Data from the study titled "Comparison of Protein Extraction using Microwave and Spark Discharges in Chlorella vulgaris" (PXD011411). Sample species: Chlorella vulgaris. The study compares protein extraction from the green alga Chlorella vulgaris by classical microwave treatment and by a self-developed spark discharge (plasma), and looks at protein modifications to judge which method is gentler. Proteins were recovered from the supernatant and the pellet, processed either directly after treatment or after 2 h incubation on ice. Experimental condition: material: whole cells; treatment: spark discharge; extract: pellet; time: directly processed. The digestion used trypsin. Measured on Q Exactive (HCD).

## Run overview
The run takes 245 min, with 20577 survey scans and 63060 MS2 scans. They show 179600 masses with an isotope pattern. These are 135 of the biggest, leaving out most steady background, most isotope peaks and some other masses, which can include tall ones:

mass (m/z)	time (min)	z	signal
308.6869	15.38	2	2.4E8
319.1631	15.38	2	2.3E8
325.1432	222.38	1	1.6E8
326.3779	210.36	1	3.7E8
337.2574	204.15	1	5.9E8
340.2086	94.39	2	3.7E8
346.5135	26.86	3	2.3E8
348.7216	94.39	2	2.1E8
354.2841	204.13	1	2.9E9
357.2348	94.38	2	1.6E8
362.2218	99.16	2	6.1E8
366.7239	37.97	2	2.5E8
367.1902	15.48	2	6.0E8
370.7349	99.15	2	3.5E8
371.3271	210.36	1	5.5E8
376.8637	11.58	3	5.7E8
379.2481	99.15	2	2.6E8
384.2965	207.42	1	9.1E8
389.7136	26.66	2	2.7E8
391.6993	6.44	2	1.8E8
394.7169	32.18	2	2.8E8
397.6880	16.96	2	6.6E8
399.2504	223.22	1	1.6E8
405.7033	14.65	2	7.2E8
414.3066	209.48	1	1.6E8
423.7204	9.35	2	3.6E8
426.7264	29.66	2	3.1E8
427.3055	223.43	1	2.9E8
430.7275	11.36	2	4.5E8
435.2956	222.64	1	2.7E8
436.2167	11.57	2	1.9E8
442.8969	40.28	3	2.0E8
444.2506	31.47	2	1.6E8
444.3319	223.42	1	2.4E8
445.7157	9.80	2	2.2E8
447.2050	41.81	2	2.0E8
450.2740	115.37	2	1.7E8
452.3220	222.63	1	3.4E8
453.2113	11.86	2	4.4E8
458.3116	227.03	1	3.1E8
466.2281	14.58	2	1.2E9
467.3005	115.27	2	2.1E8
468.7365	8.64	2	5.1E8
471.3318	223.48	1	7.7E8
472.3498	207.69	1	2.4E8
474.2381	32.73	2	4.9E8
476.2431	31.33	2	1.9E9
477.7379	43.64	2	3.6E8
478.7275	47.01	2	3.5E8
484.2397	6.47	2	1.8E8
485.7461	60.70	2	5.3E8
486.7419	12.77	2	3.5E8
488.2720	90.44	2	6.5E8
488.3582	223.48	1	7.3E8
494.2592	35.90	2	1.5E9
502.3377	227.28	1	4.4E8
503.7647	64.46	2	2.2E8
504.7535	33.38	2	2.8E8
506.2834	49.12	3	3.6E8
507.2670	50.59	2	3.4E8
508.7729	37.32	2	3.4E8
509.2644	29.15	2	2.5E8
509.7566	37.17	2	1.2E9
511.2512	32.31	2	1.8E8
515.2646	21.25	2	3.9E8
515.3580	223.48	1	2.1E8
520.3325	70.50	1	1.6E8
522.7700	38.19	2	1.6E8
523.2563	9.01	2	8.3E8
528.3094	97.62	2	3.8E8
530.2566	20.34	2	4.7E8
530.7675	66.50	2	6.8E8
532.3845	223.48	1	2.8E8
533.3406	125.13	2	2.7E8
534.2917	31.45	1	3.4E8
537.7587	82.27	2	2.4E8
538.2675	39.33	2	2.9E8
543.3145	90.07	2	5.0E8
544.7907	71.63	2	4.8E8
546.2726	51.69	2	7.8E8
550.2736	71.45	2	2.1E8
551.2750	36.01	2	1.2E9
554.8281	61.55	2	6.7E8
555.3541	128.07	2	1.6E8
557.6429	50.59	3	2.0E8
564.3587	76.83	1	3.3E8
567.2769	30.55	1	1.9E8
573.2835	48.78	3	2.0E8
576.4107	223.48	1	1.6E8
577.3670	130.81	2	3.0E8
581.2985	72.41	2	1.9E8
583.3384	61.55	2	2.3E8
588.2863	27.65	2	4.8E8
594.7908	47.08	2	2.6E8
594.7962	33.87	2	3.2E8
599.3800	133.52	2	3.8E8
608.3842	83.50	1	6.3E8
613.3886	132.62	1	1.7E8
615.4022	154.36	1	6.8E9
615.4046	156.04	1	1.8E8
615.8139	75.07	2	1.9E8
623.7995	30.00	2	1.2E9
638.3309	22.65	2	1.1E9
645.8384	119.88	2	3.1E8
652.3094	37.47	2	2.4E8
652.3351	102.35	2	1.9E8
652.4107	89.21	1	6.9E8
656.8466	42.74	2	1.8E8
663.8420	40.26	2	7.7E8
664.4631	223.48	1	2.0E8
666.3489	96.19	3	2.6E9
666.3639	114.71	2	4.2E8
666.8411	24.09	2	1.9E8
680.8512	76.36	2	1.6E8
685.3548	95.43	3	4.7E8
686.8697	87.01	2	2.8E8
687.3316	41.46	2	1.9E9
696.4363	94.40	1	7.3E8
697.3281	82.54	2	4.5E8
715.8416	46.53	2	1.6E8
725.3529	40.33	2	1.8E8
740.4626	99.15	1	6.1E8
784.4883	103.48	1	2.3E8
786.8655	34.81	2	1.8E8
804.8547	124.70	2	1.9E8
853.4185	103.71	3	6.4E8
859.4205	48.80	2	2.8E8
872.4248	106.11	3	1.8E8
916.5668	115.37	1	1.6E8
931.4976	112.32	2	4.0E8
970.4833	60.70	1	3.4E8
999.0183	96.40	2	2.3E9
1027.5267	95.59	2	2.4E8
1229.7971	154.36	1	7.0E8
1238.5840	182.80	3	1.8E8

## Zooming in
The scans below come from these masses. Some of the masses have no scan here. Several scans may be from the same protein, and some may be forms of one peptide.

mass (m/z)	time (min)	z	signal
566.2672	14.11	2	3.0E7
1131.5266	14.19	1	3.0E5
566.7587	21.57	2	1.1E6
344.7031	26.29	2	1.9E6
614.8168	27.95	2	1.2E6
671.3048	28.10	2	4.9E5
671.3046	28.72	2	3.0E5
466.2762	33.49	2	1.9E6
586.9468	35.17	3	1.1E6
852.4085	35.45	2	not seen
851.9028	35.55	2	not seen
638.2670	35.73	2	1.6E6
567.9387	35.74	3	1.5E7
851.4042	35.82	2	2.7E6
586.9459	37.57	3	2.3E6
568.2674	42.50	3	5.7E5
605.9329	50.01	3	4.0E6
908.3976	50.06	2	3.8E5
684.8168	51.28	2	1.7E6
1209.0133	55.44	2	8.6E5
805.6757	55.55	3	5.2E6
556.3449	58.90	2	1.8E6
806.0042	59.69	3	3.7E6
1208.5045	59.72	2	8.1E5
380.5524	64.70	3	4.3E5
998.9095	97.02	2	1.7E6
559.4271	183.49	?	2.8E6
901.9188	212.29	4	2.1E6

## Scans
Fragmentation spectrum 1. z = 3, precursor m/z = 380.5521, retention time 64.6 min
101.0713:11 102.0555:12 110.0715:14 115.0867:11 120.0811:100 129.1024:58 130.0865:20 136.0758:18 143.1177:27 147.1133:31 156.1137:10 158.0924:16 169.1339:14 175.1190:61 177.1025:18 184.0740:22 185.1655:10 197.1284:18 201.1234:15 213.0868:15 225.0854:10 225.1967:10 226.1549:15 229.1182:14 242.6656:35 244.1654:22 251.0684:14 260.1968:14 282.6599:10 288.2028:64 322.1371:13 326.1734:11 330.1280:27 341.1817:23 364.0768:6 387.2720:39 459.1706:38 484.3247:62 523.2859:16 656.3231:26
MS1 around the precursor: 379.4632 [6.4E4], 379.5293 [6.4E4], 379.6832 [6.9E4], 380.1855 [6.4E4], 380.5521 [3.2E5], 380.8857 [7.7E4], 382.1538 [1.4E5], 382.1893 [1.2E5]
Interpretation: KPDLSDPVLR [0.99]
Source protein: Cytochrome b6-f complex subunit 4 (petD, P56322)
Assigned peaks: 288.20 is y2, 484.32 is y4, 175.12 is y1, 387.27 is y3, 242.67 is y4²⁺, 656.32 is b6, 341.18 is b3, 158.09 is y1-NH3, 523.29 is b5-H2O, 226.15 is b2, 326.17 is internal PDL

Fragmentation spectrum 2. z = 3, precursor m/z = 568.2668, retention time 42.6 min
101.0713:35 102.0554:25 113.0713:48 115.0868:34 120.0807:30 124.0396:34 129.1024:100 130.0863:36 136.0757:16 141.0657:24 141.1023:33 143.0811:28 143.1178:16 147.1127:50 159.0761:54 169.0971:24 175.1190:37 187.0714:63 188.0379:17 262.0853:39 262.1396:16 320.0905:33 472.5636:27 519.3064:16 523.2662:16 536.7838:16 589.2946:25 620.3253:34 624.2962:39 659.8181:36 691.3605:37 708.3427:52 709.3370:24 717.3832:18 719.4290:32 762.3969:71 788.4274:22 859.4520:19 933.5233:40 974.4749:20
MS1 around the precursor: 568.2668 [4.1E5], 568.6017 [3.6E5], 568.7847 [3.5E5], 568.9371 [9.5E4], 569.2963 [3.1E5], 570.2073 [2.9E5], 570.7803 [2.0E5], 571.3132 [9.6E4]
Interpretation: DATPASN(+0.98)ADAAKDEAVR [0.95]
Source protein: Uncharacterized protein (D9Q98_009634, A0A9D4TES0)
Assigned peaks: 187.07 is b2, 159.08 is a2, 708.34 is y14²⁺, 624.30 is y12²⁺, 175.12 is y1, 659.82 is y13²⁺, 472.56 is y14³⁺, 102.06 is E immonium, 589.29 is y5, 788.43 is y7, 717.38 is y6, 523.27 is y10²⁺

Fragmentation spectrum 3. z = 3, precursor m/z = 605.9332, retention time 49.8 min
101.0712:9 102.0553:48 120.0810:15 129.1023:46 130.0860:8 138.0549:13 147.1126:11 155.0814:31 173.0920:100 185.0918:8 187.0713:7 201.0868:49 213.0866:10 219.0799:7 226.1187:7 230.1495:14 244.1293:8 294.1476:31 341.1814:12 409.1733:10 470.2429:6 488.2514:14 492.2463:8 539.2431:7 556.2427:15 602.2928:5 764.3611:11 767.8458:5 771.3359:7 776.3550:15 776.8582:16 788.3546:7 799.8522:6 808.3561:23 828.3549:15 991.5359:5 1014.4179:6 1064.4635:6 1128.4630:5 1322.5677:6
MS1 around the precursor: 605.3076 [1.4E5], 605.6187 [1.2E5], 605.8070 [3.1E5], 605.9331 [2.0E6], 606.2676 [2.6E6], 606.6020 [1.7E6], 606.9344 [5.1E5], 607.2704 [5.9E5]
Interpretation: AEPDKFNGEGSQFDM(+15.99)K [0.99]
Source protein: Uncharacterized protein (D9Q98_009634, A0A9D4TES0)
Assigned peaks: 173.09 is a2, 201.09 is b2, 102.06 is E immonium, 129.10 is y1-H2O, 294.15 is y2, 808.36 is y14²⁺, 776.86 is y14-CH4SO²⁺ isotope, 556.24 is y4, 828.35 is y7, 776.36 is y14-CH4SO²⁺, 120.08 is F immonium, 488.25 is internal PDKF, 230.15 is y2-CH4SO, 341.18 is internal PDK, 147.11 is y1, 764.36 is y7-CH4SO, 213.09 is internal PD, 409.17 is y3, 101.07 is Q immonium, 244.13 is internal DK, 492.25 is y4-CH4SO, 185.09 is internal PD-CO, 130.09 is y1-NH3, 539.24 is y14³⁺, 187.07 is internal GE, 771.34 is y6, 1064.46 is y10-CH4SO, 1014.42 is y9, 1128.46 is y10, 602.29 is internal PDKFN

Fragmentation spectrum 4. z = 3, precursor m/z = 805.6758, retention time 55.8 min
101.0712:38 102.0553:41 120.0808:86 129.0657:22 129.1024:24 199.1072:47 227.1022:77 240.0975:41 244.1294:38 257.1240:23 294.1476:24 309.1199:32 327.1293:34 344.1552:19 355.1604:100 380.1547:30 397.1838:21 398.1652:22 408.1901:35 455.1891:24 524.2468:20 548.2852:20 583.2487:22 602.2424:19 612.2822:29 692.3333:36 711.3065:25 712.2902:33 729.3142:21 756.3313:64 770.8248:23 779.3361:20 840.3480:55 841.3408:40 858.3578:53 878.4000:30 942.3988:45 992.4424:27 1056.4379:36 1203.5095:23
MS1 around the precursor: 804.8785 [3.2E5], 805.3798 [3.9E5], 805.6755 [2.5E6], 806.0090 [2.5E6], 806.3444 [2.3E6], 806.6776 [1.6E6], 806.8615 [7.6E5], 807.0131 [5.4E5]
Interpretation: QQSAGQEEPEQFNGEGSGFNM(+15.99)K [0.99]
Source protein: Uncharacterized protein (D9Q98_009634, A0A9D4TES0)
Assigned peaks: 355.16 is internal PEQ, 120.08 is F immonium, 227.10 is internal EP, 756.33 is y7, 840.35 is b8-H2O, 858.36 is b8, 199.11 is internal EP-CO, 942.40 is y9, 240.10 is b2-NH3, 102.06 is E immonium, 101.07 is a1, 692.33 is y7-CH4SO, 1056.44 is y10, 408.19 is y3, 327.13 is b3-NH3, 712.29 is b7-NH3, 878.40 is y9-CH4SO, 612.28 is y5, 992.44 is y10-CH4SO, 711.31 is b7-H2O, 129.10 is y1-H2O, 294.15 is y2, 455.19 is b5-NH3, 1203.51 is y11, 257.12 is b2, 770.82 is y14-NH3²⁺, 129.07 is internal AG, 398.17 is b4-NH3, 583.25 is b6-NH3, 729.31 is b7, 397.18 is b4-H2O, 779.34 is y14²⁺, 548.29 is y5-CH4SO, 344.16 is b3

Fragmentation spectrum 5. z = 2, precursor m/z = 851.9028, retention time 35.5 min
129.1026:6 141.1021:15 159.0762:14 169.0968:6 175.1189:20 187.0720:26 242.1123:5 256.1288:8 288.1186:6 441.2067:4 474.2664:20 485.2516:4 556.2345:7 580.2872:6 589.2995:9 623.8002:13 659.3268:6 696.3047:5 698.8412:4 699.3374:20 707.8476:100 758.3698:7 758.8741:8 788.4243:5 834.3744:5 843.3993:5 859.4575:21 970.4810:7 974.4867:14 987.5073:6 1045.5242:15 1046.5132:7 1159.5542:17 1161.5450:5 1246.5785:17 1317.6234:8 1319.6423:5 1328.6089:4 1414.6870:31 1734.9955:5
Interpretation: DATPASNADAAKDEAVR via the M+1 peak [0.99]
Source protein: Uncharacterized protein (D9Q98_009634, A0A9D4TES0)
Assigned peaks: 707.85 is y14²⁺, 1414.69 is y14, 187.07 is b2, 859.46 is y8, 175.12 is y1, 474.27 is y4, 699.34 is y14-NH3²⁺, 1159.55 is y11, 1045.52 is y10, 141.10 is internal PA-CO, 159.08 is a2, 974.49 is y9, 623.80 is y12²⁺, 589.30 is y5, 1317.62 is y13, 758.87 is y15²⁺ isotope, 256.13 is internal PAS, 758.37 is y15²⁺, 556.23 is internal PASNAD, 169.10 is internal PA, 580.29 is y11²⁺, 288.12 is b3, 659.33 is y13²⁺, 788.42 is y7, 698.84 is y14-H2O²⁺, 441.21 is internal PASNA

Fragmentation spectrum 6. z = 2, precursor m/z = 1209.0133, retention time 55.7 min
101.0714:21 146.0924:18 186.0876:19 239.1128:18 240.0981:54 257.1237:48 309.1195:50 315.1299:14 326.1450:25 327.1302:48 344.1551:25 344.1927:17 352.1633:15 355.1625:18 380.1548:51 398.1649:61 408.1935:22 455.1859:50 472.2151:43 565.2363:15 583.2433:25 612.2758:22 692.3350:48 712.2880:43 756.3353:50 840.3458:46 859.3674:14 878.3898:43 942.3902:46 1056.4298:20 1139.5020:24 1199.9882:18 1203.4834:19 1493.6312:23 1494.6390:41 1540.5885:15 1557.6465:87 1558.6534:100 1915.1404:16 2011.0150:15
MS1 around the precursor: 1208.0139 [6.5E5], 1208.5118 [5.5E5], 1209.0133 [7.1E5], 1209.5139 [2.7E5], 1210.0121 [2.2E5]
Interpretation: QQSAGQEEPEQFNGEGSGFNM(+15.99)K via the M+2 peak [0.90]
Source protein: Uncharacterized protein (D9Q98_009634, A0A9D4TES0)
Assigned peaks: 1558.65 is y14 isotope, 1557.65 is y14, 398.16 is b4-NH3, 240.10 is b2-NH3, 455.19 is b5-NH3, 756.34 is y7, 327.13 is b3-NH3, 692.34 is y7-CH4SO, 257.12 is b2, 840.35 is b8-H2O, 942.39 is y9, 712.29 is b7-NH3, 472.22 is b5, 344.16 is b3, 326.15 is b3-H2O, 583.24 is b6-NH3, 1139.50 is y11-CH4SO, 612.28 is y5, 408.19 is y3, 101.07 is a1, 1056.43 is y10, 186.09 is internal GQ, 355.16 is internal PEQ, 239.11 is b2-H2O, 344.19 is y3-CH4SO, 315.13 is internal GQE

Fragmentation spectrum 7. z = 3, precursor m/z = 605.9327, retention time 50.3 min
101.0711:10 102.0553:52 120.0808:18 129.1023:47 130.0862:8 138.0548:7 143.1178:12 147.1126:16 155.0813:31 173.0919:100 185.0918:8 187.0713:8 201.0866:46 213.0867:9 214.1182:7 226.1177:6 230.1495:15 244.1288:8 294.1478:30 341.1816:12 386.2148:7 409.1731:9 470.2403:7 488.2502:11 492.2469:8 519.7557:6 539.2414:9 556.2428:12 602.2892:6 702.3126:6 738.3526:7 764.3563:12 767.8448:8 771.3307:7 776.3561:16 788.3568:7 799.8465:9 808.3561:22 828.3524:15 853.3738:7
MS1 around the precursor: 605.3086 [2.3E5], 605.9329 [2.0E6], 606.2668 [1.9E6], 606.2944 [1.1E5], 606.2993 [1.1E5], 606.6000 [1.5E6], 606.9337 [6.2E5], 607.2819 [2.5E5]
The same precursor as scan 3. Shared peaks include that scan's y1, y2, y3, y4, y6, y7, y14²⁺ and y14³⁺.
Interpretation: AEPDKFNGEGSQFDM(+15.99)K [0.99]
Source protein: Uncharacterized protein (D9Q98_009634, A0A9D4TES0)
Assigned peaks: 173.09 is a2, 102.06 is E immonium, 129.10 is y1-H2O, 201.09 is b2, 294.15 is y2, 808.36 is y14²⁺, 120.08 is F immonium, 776.36 is y14-CH4SO²⁺, 147.11 is y1, 230.15 is y2-CH4SO, 828.35 is y7, 764.36 is y7-CH4SO, 341.18 is internal PDK, 556.24 is y4, 488.25 is internal PDKF, 101.07 is Q immonium, 539.24 is y14³⁺, 213.09 is internal PD, 409.17 is y3, 799.85 is y14-NH3²⁺, 492.25 is y4-CH4SO, 187.07 is internal GE, 185.09 is internal PD-CO, 130.09 is y1-NH3, 244.13 is internal DK, 771.33 is y6, 602.29 is internal PDKFN, 702.31 is y12²⁺

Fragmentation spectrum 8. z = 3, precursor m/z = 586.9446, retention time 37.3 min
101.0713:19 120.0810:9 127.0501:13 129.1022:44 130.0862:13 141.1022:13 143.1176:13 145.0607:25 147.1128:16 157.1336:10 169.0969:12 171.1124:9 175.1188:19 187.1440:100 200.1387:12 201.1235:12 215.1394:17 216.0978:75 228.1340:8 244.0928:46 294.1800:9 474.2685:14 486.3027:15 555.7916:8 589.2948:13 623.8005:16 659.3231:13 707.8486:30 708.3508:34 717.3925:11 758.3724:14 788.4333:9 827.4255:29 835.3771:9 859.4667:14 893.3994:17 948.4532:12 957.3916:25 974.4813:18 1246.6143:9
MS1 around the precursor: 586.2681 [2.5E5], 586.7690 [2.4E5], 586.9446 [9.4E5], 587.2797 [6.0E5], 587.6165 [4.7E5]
Compared with scan 2, the neutral mass is about 56.03 Da heavier. Shared peaks include that scan's y1, y5, y6 and y7.
Interpretation: (+57.02)-DATPASNADAAKDEAVR [0.60] or D(+57.02)ATPASNADAAKDEAVR [0.10]
The doubt is over which residue is modified.
Source protein: Uncharacterized protein (D9Q98_009634, A0A9D4TES0), if the peptide is right
Assigned peaks for the leading candidate: 216.10 is a2, 244.09 is b2, 708.35 is y14²⁺ isotope, 707.85 is y14²⁺, 145.06 is a1, 175.12 is y1, 974.48 is y9, 623.80 is y12²⁺, 474.27 is y4, 859.47 is y8, 758.37 is y15²⁺, 659.32 is y13²⁺, 143.12 is internal AV-CO, 589.29 is y5, 141.10 is internal PA-CO, 169.10 is internal PA, 200.14 is internal AK, 717.39 is y6, 1246.61 is y12, 788.43 is y7, 171.11 is internal AV

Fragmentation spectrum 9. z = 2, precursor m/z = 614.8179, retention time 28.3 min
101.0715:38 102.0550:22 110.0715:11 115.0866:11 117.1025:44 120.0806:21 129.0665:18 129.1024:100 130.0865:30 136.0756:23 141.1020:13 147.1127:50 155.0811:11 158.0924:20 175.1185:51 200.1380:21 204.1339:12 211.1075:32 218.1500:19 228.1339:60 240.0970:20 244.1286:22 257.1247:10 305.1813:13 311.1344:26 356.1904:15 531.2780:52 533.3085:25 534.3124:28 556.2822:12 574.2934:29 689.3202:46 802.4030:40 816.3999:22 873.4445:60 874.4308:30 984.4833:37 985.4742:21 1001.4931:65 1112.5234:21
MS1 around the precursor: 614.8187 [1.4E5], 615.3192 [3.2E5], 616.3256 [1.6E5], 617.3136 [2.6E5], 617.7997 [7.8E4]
Interpretation: VQQALDEAQAR [0.99]
Source protein: Prefoldin subunit 4 (D9Q98_003214, A0A9D4YYJ8)
Assigned peaks: 1001.49 is y9, 228.13 is b2, 873.44 is y8, 175.12 is y1, 689.32 is y6, 802.40 is y7, 101.07 is Q immonium, 211.11 is b2-NH3, 574.29 is y5, 102.06 is E immonium, 1112.52 is y10-NH3, 200.14 is a2, 158.09 is y1-NH3, 356.19 is b3, 556.28 is y5-H2O, 257.12 is internal QQ

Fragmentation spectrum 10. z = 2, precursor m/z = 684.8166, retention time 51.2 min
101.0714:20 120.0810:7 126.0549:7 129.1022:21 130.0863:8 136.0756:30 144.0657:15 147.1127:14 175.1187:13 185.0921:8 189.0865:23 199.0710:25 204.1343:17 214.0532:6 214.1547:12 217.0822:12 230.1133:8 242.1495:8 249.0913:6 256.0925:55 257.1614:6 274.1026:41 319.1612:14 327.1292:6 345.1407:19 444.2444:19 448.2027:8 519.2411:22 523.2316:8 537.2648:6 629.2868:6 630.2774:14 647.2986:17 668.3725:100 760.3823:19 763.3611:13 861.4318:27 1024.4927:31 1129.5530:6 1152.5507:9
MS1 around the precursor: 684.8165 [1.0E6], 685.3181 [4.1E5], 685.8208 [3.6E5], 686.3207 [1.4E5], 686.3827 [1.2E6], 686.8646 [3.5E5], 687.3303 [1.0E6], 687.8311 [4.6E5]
Interpretation: DTGAYTLQAEDGK [0.99]
Source protein: TF-B3 domain-containing protein (D9Q98_003723, A0A9D4YZB2)
Assigned peaks: 256.09 is b3-H2O, 274.10 is b3, 1024.49 is y9, 136.08 is Y immonium, 861.43 is y8, 199.07 is b2-H2O, 189.09 is a2, 519.24 is y5, 129.10 is y1-H2O, 101.07 is Q immonium, 760.38 is y7, 345.14 is b4, 647.30 is y6, 204.13 is y2, 147.11 is y1, 319.16 is y3, 630.28 is y6-NH3, 217.08 is b2, 214.15 is internal LQ-CO, 1152.55 is y11, 230.11 is internal TGA, 448.20 is y4, 242.15 is internal LQ, 130.09 is y1-NH3, 629.29 is y6-H2O, 327.13 is b4-H2O

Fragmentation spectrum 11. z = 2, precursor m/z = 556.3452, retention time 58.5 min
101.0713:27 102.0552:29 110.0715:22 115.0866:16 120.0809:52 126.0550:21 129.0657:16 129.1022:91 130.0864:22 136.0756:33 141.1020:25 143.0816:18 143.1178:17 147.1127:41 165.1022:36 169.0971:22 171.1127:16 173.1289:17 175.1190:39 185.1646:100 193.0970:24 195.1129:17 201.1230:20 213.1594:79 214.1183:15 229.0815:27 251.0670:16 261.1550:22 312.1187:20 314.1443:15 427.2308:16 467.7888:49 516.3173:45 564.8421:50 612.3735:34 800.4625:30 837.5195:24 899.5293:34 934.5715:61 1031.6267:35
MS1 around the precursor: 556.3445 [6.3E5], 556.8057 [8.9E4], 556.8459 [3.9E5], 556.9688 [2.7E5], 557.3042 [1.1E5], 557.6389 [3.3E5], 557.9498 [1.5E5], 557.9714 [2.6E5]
Interpretation: VLVANQIINK [0.90]
Source protein: Protein FAM136A (D9Q98_000579, A0A9D4TYJ7)
Assigned peaks: 185.16 is a2, 129.10 is y1-H2O, 213.16 is b2, 147.11 is y1, 899.53 is y8, 800.46 is y7, 101.07 is Q immonium, 261.16 is y2, 130.09 is y1-NH3, 427.23 is internal ANQI, 314.14 is internal ANQ

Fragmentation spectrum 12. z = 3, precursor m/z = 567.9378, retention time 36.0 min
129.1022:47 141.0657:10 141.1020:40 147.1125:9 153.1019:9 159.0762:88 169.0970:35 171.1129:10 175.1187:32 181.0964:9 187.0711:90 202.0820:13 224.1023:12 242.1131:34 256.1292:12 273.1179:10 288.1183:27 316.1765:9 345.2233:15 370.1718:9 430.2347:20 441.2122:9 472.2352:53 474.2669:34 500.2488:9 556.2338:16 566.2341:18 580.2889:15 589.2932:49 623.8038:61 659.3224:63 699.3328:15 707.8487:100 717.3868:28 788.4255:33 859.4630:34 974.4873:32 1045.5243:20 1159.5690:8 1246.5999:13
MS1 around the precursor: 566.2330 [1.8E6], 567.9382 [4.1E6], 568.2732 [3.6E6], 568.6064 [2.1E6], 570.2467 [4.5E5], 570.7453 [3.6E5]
Compared with scan 2, the neutral mass is about 0.99 Da lighter. Shared peaks include that scan's b2, y1, y5, y6 and y7. Shifted by that mass, divided by the ion's charge: that scan's y12²⁺ to 623.80, y13²⁺ to 659.32, y14²⁺ to 707.85, y14³⁺ to 472.24.
Interpretation: DATPASNADAAKDEAVR [0.99]
Source protein: Uncharacterized protein (D9Q98_009634, A0A9D4TES0)
Assigned peaks: 707.85 is y14²⁺, 187.07 is b2, 159.08 is a2, 659.32 is y13²⁺, 623.80 is y12²⁺, 472.24 is y14³⁺, 589.29 is y5, 141.10 is internal PA-CO, 169.10 is internal PA, 859.46 is y8, 474.27 is y4, 788.43 is y7, 974.49 is y9, 175.12 is y1, 717.39 is y6, 288.12 is b3, 1045.52 is y10, 430.23 is y8²⁺, 556.23 is internal PASNAD, 580.29 is y11²⁺, 699.33 is y14-NH3²⁺, 345.22 is y3, 1246.60 is y12, 202.08 is internal SN, 256.13 is internal PAS, 171.11 is internal AV, 273.12 is internal ASN, 370.17 is internal PASN, 441.21 is internal PASNA, 1159.57 is y11

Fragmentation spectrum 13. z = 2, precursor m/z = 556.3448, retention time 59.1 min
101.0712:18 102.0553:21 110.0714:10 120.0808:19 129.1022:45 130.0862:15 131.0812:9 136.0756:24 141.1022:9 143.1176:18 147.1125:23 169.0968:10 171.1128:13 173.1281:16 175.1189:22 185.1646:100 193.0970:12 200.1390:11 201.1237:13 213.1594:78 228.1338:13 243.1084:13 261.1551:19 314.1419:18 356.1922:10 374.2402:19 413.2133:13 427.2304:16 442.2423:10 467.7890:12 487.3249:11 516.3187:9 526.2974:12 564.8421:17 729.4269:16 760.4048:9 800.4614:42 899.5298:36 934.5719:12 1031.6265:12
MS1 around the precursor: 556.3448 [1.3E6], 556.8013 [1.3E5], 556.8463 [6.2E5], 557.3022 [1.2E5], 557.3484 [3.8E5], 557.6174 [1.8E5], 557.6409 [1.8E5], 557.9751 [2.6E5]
The same precursor as scan 11. Recurring here: scan 11's b2, y1, y2, y7 and y8.
Interpretation: VLVANQIINK [0.99]
Source protein: Protein FAM136A (D9Q98_000579, A0A9D4TYJ7)
Assigned peaks: 185.16 is a2, 213.16 is b2, 129.10 is y1-H2O, 800.46 is y7, 899.53 is y8, 147.11 is y1, 261.16 is y2, 374.24 is y3, 101.07 is Q immonium, 143.12 is internal VA-CO, 427.23 is internal ANQI, 729.43 is y6, 130.09 is y1-NH3, 171.11 is internal VA, 243.11 is internal NQ, 413.21 is internal VANQ, 228.13 is internal IN, 487.32 is y4, 200.14 is internal IN-CO, 356.19 is internal NQI

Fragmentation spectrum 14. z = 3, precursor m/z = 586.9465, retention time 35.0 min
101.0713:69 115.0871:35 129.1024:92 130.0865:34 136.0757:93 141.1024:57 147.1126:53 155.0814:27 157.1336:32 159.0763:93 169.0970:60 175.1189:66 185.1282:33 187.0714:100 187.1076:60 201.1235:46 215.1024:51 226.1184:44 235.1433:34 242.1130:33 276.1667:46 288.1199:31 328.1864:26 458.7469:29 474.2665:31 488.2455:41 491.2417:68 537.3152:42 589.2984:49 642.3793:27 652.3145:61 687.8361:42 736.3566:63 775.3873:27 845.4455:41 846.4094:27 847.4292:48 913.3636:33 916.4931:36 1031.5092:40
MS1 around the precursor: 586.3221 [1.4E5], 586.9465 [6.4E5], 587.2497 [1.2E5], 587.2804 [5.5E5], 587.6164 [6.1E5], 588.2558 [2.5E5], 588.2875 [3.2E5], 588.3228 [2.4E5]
Relative to scan 12, this peptide measures about 57.03 Da heavier. The peaks in common include that scan's b2, b3, y1, y4 and y5. Shifted by that mass, divided by the ion's charge: scan 12's y7 to 845.45, y8 to 916.49, y8²⁺ to 458.75, y9 to 1031.51, y12²⁺ to 652.31.
Interpretation: DATPASNADAAK(+57.02)DEAVR [0.65] or DATPASNADAAKD(+57.02)EAVR [0.05]
The doubt is over which residue is modified.
Source protein: Uncharacterized protein (D9Q98_009634, A0A9D4TES0), if the peptide is right
Assigned peaks for the leading candidate: 187.07 is b2, 159.08 is a2, 491.24 is y14³⁺, 175.12 is y1, 736.36 is y14²⁺, 652.31 is y12²⁺, 589.30 is y5, 687.84 is y13²⁺, 845.45 is y7, 1031.51 is y9, 916.49 is y8, 288.12 is b3, 474.27 is y4, 458.75 is y8²⁺

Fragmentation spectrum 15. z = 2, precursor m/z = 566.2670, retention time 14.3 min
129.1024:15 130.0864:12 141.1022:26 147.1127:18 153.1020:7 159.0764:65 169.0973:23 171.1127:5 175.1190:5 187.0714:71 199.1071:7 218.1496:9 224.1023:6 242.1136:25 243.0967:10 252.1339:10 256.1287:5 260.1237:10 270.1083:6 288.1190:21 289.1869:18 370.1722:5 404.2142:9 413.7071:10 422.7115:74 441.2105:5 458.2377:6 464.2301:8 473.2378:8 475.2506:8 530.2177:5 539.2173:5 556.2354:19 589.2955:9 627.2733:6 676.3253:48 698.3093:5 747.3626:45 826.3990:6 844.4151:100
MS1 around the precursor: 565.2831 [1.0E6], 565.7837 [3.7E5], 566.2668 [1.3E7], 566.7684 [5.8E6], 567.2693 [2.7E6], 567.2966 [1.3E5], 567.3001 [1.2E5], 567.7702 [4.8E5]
Against scan 12, the neutral mass is about 570.27 Da lighter. Shared peaks include that scan's b2 and b3. Shifted by that mass: scan 12's y6 to 147.11 (y1 here), y7 to 218.15 (y2 here), y8 to 289.19 (y3 here), y9 to 404.21 (y4 here), y10 to 475.25 (y5 here).
Interpretation: DATPASNADAAK [0.99]
Source protein: Uncharacterized protein (D9Q98_009634, A0A9D4TES0)
Assigned peaks: 844.42 is y9, 422.71 is y9²⁺, 187.07 is b2, 159.08 is a2, 676.33 is y7, 747.36 is y8, 141.10 is internal PA-CO, 169.10 is internal PA, 288.12 is b3, 556.24 is internal PASNAD, 147.11 is y1, 289.19 is y3, 129.10 is y1-H2O, 130.09 is y1-NH3, 413.71 is y9-H2O²⁺, 260.12 is a3, 218.15 is y2, 404.21 is y4, 589.30 is y6, 464.23 is y10-H2O²⁺, 473.24 is y10²⁺, 475.25 is y5, 199.11 is internal TP, 270.11 is b3-H2O, 826.40 is y9-H2O, 441.21 is internal PASNA, 171.11 is internal TP-CO, 370.17 is internal PASN, 256.13 is internal PAS

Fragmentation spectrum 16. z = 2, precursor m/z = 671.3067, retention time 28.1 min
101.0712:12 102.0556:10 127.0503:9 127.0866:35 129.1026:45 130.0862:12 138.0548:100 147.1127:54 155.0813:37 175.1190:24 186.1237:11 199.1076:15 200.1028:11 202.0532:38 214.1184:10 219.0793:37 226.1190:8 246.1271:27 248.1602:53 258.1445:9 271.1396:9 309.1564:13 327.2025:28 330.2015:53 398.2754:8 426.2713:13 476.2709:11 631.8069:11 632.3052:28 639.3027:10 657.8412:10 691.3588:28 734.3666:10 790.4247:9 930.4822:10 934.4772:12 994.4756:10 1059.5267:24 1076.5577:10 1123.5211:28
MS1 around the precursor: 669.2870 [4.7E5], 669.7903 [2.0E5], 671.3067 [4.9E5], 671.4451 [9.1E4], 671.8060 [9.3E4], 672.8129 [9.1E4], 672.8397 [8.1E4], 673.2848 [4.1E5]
Interpretation: AM(+15.99)EGM(+15.99)VSQLDTK [0.90]
Source protein: Protein FAM136A (D9Q98_000579, A0A9D4TYJ7)
Assigned peaks: 147.11 is y1, 248.16 is y2, 129.10 is y1-H2O, 219.08 is b2, 155.08 is b2-CH4SO, 691.36 is y6, 1123.52 is y10, 1059.53 is y10-CH4SO, 130.09 is y1-NH3, 101.07 is Q immonium, 476.27 is y4, 930.48 is y9-CH4SO, 994.48 is y9, 639.30 is p-CH4SO²⁺, 102.06 is E immonium, 790.42 is y7

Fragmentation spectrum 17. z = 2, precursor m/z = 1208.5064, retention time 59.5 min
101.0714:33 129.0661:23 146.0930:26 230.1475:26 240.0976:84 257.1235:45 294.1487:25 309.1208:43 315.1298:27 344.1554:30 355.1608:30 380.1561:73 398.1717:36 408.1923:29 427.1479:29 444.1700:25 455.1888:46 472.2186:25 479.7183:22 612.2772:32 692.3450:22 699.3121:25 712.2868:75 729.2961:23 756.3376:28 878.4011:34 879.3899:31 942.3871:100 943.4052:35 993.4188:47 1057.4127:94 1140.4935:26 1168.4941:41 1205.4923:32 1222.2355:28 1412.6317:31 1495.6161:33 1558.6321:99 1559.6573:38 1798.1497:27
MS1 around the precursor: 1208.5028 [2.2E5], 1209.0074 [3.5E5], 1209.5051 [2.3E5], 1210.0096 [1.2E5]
Against scan 4, the neutral mass is about 0.99 Da heavier. Recurring here: scan 4's b2, b3, y2, y3, y5, y7 and y9. Shifted by that mass: scan 4's y10 to 1057.41.
Interpretation: QQSAGQEEPEQFN(+0.98)GEGSGFNM(+15.99)K [0.90]
Source protein: Uncharacterized protein (D9Q98_009634, A0A9D4TES0)
Assigned peaks: 942.39 is y9, 1558.63 is y14, 1057.41 is y10, 240.10 is b2-NH3, 712.29 is b7-NH3, 993.42 is y10-CH4SO, 455.19 is b5-NH3, 257.12 is b2, 398.17 is b4-NH3, 878.40 is y9-CH4SO, 101.07 is a1, 612.28 is y5, 344.16 is b3, 355.16 is internal PEQ, 408.19 is y3, 756.34 is y7, 315.13 is internal GQE, 230.15 is y2-CH4SO, 1140.49 is y11-CH4SO, 472.22 is b5, 699.31 is y6, 294.15 is y2, 444.17 is internal GQEE, 129.07 is internal AG

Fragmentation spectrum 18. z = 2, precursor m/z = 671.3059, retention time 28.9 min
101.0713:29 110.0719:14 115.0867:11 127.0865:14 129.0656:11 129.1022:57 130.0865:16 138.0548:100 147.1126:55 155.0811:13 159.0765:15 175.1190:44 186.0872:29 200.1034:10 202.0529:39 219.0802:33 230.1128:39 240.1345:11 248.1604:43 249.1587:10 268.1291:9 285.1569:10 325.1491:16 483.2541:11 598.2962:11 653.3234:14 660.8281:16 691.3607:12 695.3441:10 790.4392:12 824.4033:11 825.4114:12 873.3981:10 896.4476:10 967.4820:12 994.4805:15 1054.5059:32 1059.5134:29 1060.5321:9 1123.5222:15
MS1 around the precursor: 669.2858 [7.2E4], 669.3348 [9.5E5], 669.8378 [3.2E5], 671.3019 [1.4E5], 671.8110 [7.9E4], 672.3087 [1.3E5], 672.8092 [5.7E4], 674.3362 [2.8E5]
The same precursor as scan 16. Recurring here: scan 16's b2, y1, y2, y6, y7, y9 and y10.
Interpretation: AM(+15.99)EGM(+15.99)VSQLDTK [0.90]
Source protein: Protein FAM136A (D9Q98_000579, A0A9D4TYJ7)
Assigned peaks: 129.10 is y1-H2O, 147.11 is y1, 248.16 is y2, 219.08 is b2, 101.07 is Q immonium, 130.09 is y1-NH3, 1123.52 is y10, 994.48 is y9, 155.08 is b2-CH4SO, 691.36 is y6, 790.44 is y7

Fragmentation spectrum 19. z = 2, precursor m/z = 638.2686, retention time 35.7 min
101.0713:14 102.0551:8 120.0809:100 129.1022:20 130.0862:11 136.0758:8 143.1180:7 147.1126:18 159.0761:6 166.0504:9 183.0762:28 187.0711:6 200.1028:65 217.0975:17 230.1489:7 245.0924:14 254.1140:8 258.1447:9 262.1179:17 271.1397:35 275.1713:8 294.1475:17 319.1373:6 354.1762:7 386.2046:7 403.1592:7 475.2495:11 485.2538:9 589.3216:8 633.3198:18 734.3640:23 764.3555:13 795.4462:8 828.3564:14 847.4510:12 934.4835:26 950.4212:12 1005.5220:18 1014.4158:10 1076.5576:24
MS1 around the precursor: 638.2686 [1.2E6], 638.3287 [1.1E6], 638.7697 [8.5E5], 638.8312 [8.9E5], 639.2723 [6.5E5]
Compared with scan 7, this peptide measures about 540.25 Da lighter. Recurring here: scan 7's y1, y2 and y7.
Interpretation: FNGEGSQFDM(+15.99)K [0.99]
Source protein: Uncharacterized protein (D9Q98_009634, A0A9D4TES0)
Assigned peaks: 120.08 is F immonium, 129.10 is y1-H2O, 147.11 is y1, 262.12 is b2, 294.15 is y2, 828.36 is y7, 101.07 is Q immonium, 245.09 is b2-NH3, 764.36 is y7-CH4SO, 950.42 is y9-CH4SO, 130.09 is y1-NH3, 1014.42 is y9, 102.06 is E immonium, 230.15 is y2-CH4SO, 319.14 is b3
Another precursor seems to contribute: AQAASLTGTAEQK (2+, m/z 638.33): 200.10 is b2, 271.14 is b3, 275.17 is y2, 475.25 is y4, 633.32 is y6, 734.36 is y7, 847.45 is y8, 934.48 is y9, 1005.52 is y10, 1076.56 is y11

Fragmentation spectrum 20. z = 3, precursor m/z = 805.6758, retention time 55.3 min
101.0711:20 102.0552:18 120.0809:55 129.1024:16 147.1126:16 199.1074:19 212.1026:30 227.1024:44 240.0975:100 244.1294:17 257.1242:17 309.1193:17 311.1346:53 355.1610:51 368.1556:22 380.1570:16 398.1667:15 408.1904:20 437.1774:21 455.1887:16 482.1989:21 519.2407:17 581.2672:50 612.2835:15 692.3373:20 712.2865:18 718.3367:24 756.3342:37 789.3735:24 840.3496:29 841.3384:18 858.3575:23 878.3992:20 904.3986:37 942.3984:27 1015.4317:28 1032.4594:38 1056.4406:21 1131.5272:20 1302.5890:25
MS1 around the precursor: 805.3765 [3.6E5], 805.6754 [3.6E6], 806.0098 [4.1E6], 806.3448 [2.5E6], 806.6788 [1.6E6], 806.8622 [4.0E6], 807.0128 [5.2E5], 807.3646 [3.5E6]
The same precursor as scan 4. The peaks in common include that scan's b2, b8, y3, y5, y7, y9 and y10.
Interpretation: QQSAGQEEPEQFNGEGSGFNM(+15.99)K [0.90]
Source protein: Uncharacterized protein (D9Q98_009634, A0A9D4TES0)
Assigned peaks: 240.10 is b2-NH3, 120.08 is F immonium, 355.16 is internal PEQ, 227.10 is internal EP, 756.33 is y7, 840.35 is b8-H2O, 942.40 is y9, 858.36 is b8, 1056.44 is y10, 878.40 is y9-CH4SO, 692.34 is y7-CH4SO, 101.07 is a1, 408.19 is y3, 199.11 is internal EP-CO, 712.29 is b7-NH3, 102.06 is E immonium, 841.34 is b8-NH3, 257.12 is b2, 129.10 is y1-H2O, 455.19 is b5-NH3, 147.11 is y1, 612.28 is y5, 398.17 is b4-NH3

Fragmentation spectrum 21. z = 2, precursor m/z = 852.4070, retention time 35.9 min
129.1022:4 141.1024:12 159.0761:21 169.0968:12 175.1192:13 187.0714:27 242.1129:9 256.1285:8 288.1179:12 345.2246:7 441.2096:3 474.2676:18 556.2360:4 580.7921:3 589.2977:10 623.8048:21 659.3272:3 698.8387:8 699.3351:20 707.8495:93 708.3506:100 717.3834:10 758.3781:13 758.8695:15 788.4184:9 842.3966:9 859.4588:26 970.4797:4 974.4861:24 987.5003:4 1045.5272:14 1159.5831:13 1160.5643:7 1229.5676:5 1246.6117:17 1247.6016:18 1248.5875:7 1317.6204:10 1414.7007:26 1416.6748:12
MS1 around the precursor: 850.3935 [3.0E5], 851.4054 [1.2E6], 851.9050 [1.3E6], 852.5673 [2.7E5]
Interpretation: DATPASNADAAKDEAVR via the M+2 peak [0.99]
Source protein: Uncharacterized protein (D9Q98_009634, A0A9D4TES0)
Assigned peaks: 708.35 is y14²⁺ isotope, 707.85 is y14²⁺, 187.07 is b2, 1414.70 is y14, 859.46 is y8, 974.49 is y9, 623.80 is y12²⁺, 159.08 is a2, 699.34 is y14-NH3²⁺, 474.27 is y4, 1246.61 is y12, 1045.53 is y10, 1159.58 is y11, 758.38 is y15²⁺, 175.12 is y1, 169.10 is internal PA, 141.10 is internal PA-CO, 288.12 is b3, 717.38 is y6, 589.30 is y5, 1317.62 is y13, 788.42 is y7, 842.40 is p-H2O²⁺, 256.13 is internal PAS, 698.84 is y14-H2O²⁺, 345.22 is y3, 1229.57 is y12-NH3, 556.24 is internal PASNAD, 441.21 is internal PASNA, 659.33 is y13²⁺

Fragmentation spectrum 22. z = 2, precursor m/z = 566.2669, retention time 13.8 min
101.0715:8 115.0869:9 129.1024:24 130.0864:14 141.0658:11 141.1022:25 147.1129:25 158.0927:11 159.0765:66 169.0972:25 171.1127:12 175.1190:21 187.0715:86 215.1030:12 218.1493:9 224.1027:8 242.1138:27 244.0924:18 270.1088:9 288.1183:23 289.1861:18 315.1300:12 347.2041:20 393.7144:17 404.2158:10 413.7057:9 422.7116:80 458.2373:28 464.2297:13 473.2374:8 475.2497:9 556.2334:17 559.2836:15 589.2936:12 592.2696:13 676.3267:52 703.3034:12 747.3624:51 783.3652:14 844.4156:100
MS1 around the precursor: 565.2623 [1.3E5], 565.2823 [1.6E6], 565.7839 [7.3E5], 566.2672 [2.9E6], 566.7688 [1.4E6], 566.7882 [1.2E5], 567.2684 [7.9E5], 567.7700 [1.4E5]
Same precursor as scan 15. The peaks in common include that scan's y4, y5, y6, y7, y8, y9, y9²⁺ and y10²⁺.
Interpretation: DATPASNADAAK [0.99]
Source protein: Uncharacterized protein (D9Q98_009634, A0A9D4TES0)
Assigned peaks: 844.42 is y9, 187.07 is b2, 422.71 is y9²⁺, 159.08 is a2, 676.33 is y7, 747.36 is y8, 147.11 is y1, 141.10 is internal PA-CO, 169.10 is internal PA, 129.10 is y1-H2O, 288.12 is b3, 289.19 is y3, 556.23 is internal PASNAD, 130.09 is y1-NH3, 464.23 is y10-H2O²⁺, 589.29 is y6, 404.22 is y4, 218.15 is y2, 413.71 is y9-H2O²⁺, 475.25 is y5, 270.11 is b3-H2O, 473.24 is y10²⁺

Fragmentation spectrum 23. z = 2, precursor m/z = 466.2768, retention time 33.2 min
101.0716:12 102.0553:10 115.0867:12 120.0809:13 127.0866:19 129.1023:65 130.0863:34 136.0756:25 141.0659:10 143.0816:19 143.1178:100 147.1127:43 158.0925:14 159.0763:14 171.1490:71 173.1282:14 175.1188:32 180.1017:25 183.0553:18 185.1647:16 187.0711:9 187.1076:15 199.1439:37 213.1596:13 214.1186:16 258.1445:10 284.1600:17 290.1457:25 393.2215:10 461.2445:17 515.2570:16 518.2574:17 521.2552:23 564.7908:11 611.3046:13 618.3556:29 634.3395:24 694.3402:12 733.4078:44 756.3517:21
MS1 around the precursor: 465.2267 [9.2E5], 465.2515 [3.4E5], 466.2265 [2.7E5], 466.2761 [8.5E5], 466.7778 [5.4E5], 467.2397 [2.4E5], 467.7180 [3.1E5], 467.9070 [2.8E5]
Interpretation: VVVLSSAEK [0.99]
Source protein: E2F/DP family winged-helix DNA-binding domain-containing protein (D9Q98_009224, A0A9D4YX61)
Assigned peaks: 171.15 is a2, 129.10 is y1-H2O, 733.41 is y7, 147.11 is y1, 199.14 is b2, 130.09 is y1-NH3, 634.34 is y6, 521.26 is y5, 102.06 is E immonium, 258.14 is y2-H2O

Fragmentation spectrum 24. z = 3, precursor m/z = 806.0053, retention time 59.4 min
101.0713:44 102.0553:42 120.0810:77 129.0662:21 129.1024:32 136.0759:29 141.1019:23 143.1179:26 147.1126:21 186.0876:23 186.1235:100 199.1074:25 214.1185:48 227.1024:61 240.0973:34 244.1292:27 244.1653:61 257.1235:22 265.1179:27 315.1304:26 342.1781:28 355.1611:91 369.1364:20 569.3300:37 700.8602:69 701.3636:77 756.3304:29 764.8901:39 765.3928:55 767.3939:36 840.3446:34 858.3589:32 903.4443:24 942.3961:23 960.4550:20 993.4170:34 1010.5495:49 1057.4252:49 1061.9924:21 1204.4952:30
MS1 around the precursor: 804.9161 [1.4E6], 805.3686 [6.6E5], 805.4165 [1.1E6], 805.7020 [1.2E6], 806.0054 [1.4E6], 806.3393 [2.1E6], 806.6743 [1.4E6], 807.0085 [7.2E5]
Same neutral mass as scan 17, in a different charge state and at about the same time. The peaks in common include scan 17's b2, y7, y9 and y10.
Interpretation: QQSAGQEEPEQFN(+0.98)GEGSGFNM(+15.99)K [0.90]
Source protein: Uncharacterized protein (D9Q98_009634, A0A9D4TES0)
Assigned peaks: 355.16 is internal PEQ, 120.08 is F immonium, 1057.43 is y10, 101.07 is a1, 102.06 is E immonium, 240.10 is b2-NH3, 840.34 is b8-H2O, 858.36 is b8, 129.10 is y1-H2O, 1204.50 is y11, 756.33 is y7, 315.13 is internal GQE, 942.40 is y9, 257.12 is b2, 147.11 is y1

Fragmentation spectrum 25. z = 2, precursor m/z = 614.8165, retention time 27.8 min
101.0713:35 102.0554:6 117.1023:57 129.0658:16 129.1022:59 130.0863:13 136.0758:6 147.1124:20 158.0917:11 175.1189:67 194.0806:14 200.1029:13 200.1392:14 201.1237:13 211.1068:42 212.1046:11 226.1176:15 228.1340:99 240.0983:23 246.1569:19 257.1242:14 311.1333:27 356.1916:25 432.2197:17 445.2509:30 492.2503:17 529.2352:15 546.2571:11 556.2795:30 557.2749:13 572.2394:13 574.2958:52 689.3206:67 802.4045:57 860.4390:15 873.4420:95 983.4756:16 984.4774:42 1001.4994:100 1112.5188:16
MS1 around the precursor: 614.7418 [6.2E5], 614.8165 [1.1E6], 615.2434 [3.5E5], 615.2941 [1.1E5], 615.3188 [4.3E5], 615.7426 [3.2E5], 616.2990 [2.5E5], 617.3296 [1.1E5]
The same precursor as scan 9. Shared peaks include scan 9's b2, b3, y1, y5, y6, y7, y8 and y9.
Interpretation: VQQALDEAQAR [0.99]
Source protein: Prefoldin subunit 4 (D9Q98_003214, A0A9D4YYJ8)
Assigned peaks: 1001.50 is y9, 228.13 is b2, 873.44 is y8, 175.12 is y1, 689.32 is y6, 802.40 is y7, 574.30 is y5, 211.11 is b2-NH3, 984.48 is y9-NH3, 101.07 is Q immonium, 445.25 is y4, 556.28 is y5-H2O, 356.19 is b3, 246.16 is y2, 492.25 is y9-H2O²⁺, 983.48 is b9, 257.12 is internal QQ, 200.14 is a2, 200.10 is internal QA, 158.09 is y1-NH3, 102.06 is E immonium

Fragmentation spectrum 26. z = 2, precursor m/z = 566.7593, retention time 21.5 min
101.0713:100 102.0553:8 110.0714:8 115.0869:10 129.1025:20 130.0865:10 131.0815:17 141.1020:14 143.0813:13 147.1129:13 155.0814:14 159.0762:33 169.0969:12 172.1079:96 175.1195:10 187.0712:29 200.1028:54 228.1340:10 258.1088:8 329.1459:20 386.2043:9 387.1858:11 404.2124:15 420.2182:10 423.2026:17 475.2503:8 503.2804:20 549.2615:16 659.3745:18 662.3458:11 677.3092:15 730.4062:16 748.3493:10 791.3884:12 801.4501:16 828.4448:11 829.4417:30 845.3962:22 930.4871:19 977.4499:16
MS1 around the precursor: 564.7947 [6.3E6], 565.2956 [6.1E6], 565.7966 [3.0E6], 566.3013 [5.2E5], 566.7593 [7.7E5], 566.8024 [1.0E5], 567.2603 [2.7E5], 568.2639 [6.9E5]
Compared with scan 15, this peptide measures about 0.98 Da heavier. Shared peaks include that scan's b2, y1, y4 and y5. Shifted by that mass, divided by the ion's charge: that scan's y7 to 677.31, y8 to 748.35, y9 to 845.40, y9²⁺ to 423.20.
Interpretation: DATPASN(+0.98)ADAAK [0.95]
Source protein: Uncharacterized protein (D9Q98_009634, A0A9D4TES0)
Assigned peaks: 159.08 is a2, 187.07 is b2, 845.40 is y9, 329.15 is internal ADAA, 129.10 is y1-H2O, 423.20 is y9²⁺, 677.31 is y7, 404.21 is y4, 147.11 is y1, 387.19 is y4-NH3, 130.09 is y1-NH3, 748.35 is y8, 386.20 is y4-H2O, 475.25 is y5, 258.11 is internal ADA

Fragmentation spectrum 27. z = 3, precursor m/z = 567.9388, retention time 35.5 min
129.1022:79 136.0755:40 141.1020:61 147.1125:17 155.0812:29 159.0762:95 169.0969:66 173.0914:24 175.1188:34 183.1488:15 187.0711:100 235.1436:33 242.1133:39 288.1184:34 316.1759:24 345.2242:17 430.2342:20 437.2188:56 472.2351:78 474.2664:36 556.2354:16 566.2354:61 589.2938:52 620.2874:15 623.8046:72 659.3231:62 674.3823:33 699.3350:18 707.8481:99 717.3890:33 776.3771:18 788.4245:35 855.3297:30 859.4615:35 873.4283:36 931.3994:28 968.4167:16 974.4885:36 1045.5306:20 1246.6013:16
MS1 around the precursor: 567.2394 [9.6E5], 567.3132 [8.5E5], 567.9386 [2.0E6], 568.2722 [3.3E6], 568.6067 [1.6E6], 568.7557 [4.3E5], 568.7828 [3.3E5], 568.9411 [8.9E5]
The same precursor as scan 12. Recurring here: that scan's y8²⁺, y9, y10, y12, y12²⁺, y13²⁺, y14²⁺ and y14³⁺.
Interpretation: DATPASNADAAKDEAVR [0.99]
Source protein: Uncharacterized protein (D9Q98_009634, A0A9D4TES0)
Assigned peaks: 187.07 is b2, 707.85 is y14²⁺, 159.08 is a2, 472.24 is y14³⁺, 623.80 is y12²⁺, 169.10 is internal PA, 659.32 is y13²⁺, 141.10 is internal PA-CO, 589.29 is y5, 974.49 is y9, 474.27 is y4, 788.42 is y7, 859.46 is y8, 288.12 is b3, 175.12 is y1, 717.39 is y6, 155.08 is internal AT-H2O, 173.09 is internal AT, 1045.53 is y10, 430.23 is y8²⁺, 699.34 is y14-NH3²⁺, 345.22 is y3, 1246.60 is y12, 556.24 is internal PASNAD

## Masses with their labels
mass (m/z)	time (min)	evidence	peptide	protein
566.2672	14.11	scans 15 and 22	DATPASNADAAK	Uncharacterized protein (A0A9D4TES0)
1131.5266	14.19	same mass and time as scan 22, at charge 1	DATPASNADAAK	Uncharacterized protein (A0A9D4TES0)
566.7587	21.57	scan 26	DATPASN(+0.98)ADAAK	Uncharacterized protein (A0A9D4TES0)
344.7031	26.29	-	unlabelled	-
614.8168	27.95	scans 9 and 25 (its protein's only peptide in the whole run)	VQQALDEAQAR	Prefoldin subunit 4 (A0A9D4YYJ8) (rests on one peptide)
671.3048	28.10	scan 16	AM(+15.99)EGM(+15.99)VSQLDTK	Protein FAM136A (A0A9D4TYJ7)
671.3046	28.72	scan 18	AM(+15.99)EGM(+15.99)VSQLDTK	Protein FAM136A (A0A9D4TYJ7)
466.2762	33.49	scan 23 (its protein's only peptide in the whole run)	VVVLSSAEK	E2F/DP family winged-helix DNA-binding domain-containing protein (A0A9D4YX61) (rests on one peptide)
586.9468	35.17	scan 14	DATPASNADAAK(+57.02)DEAVR (uncertain)	Uncharacterized protein (A0A9D4TES0), if the peptide is right
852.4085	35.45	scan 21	DATPASNADAAKDEAVR via the M+2 peak	Uncharacterized protein (A0A9D4TES0)
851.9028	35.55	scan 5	DATPASNADAAKDEAVR via the M+1 peak	Uncharacterized protein (A0A9D4TES0)
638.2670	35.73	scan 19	FNGEGSQFDM(+15.99)K	Uncharacterized protein (A0A9D4TES0)
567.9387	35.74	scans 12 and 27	DATPASNADAAKDEAVR	Uncharacterized protein (A0A9D4TES0)
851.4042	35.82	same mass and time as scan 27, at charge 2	DATPASNADAAKDEAVR	Uncharacterized protein (A0A9D4TES0)
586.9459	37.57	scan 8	(+57.02)-DATPASNADAAKDEAVR (uncertain)	Uncharacterized protein (A0A9D4TES0), if the peptide is right
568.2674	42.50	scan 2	DATPASN(+0.98)ADAAKDEAVR	Uncharacterized protein (A0A9D4TES0)
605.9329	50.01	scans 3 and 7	AEPDKFNGEGSQFDM(+15.99)K	Uncharacterized protein (A0A9D4TES0)
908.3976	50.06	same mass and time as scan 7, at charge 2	AEPDKFNGEGSQFDM(+15.99)K	Uncharacterized protein (A0A9D4TES0)
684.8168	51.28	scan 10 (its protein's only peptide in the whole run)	DTGAYTLQAEDGK	TF-B3 domain-containing protein (A0A9D4YZB2) (rests on one peptide)
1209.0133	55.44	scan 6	QQSAGQEEPEQFNGEGSGFNM(+15.99)K via the M+2 peak	Uncharacterized protein (A0A9D4TES0)
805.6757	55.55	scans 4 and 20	QQSAGQEEPEQFNGEGSGFNM(+15.99)K	Uncharacterized protein (A0A9D4TES0)
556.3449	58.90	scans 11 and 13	VLVANQIINK	Protein FAM136A (A0A9D4TYJ7)
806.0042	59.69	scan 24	QQSAGQEEPEQFN(+0.98)GEGSGFNM(+15.99)K	Uncharacterized protein (A0A9D4TES0)
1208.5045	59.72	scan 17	QQSAGQEEPEQFN(+0.98)GEGSGFNM(+15.99)K	Uncharacterized protein (A0A9D4TES0)
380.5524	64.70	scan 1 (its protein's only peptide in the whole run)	KPDLSDPVLR	petD (rests on one peptide)
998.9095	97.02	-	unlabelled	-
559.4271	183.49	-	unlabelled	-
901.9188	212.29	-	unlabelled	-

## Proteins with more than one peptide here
- Scans 2, 3, 4, 5, 6, 7, 12, 15, 17, 19, 20, 21, 22, 24, 26 and 27: 5 peptides of Uncharacterized protein (D9Q98_009634, A0A9D4TES0). These scans cover residues 41-56, 70-91 and 98-114 of its 955 residues. Scans 8 and 14 may belong here too.
- Scans 11, 13, 16 and 18: 2 peptides of Protein FAM136A (D9Q98_000579, A0A9D4TYJ7). These scans cover residues 13-24 and 61-70 of its 140 residues.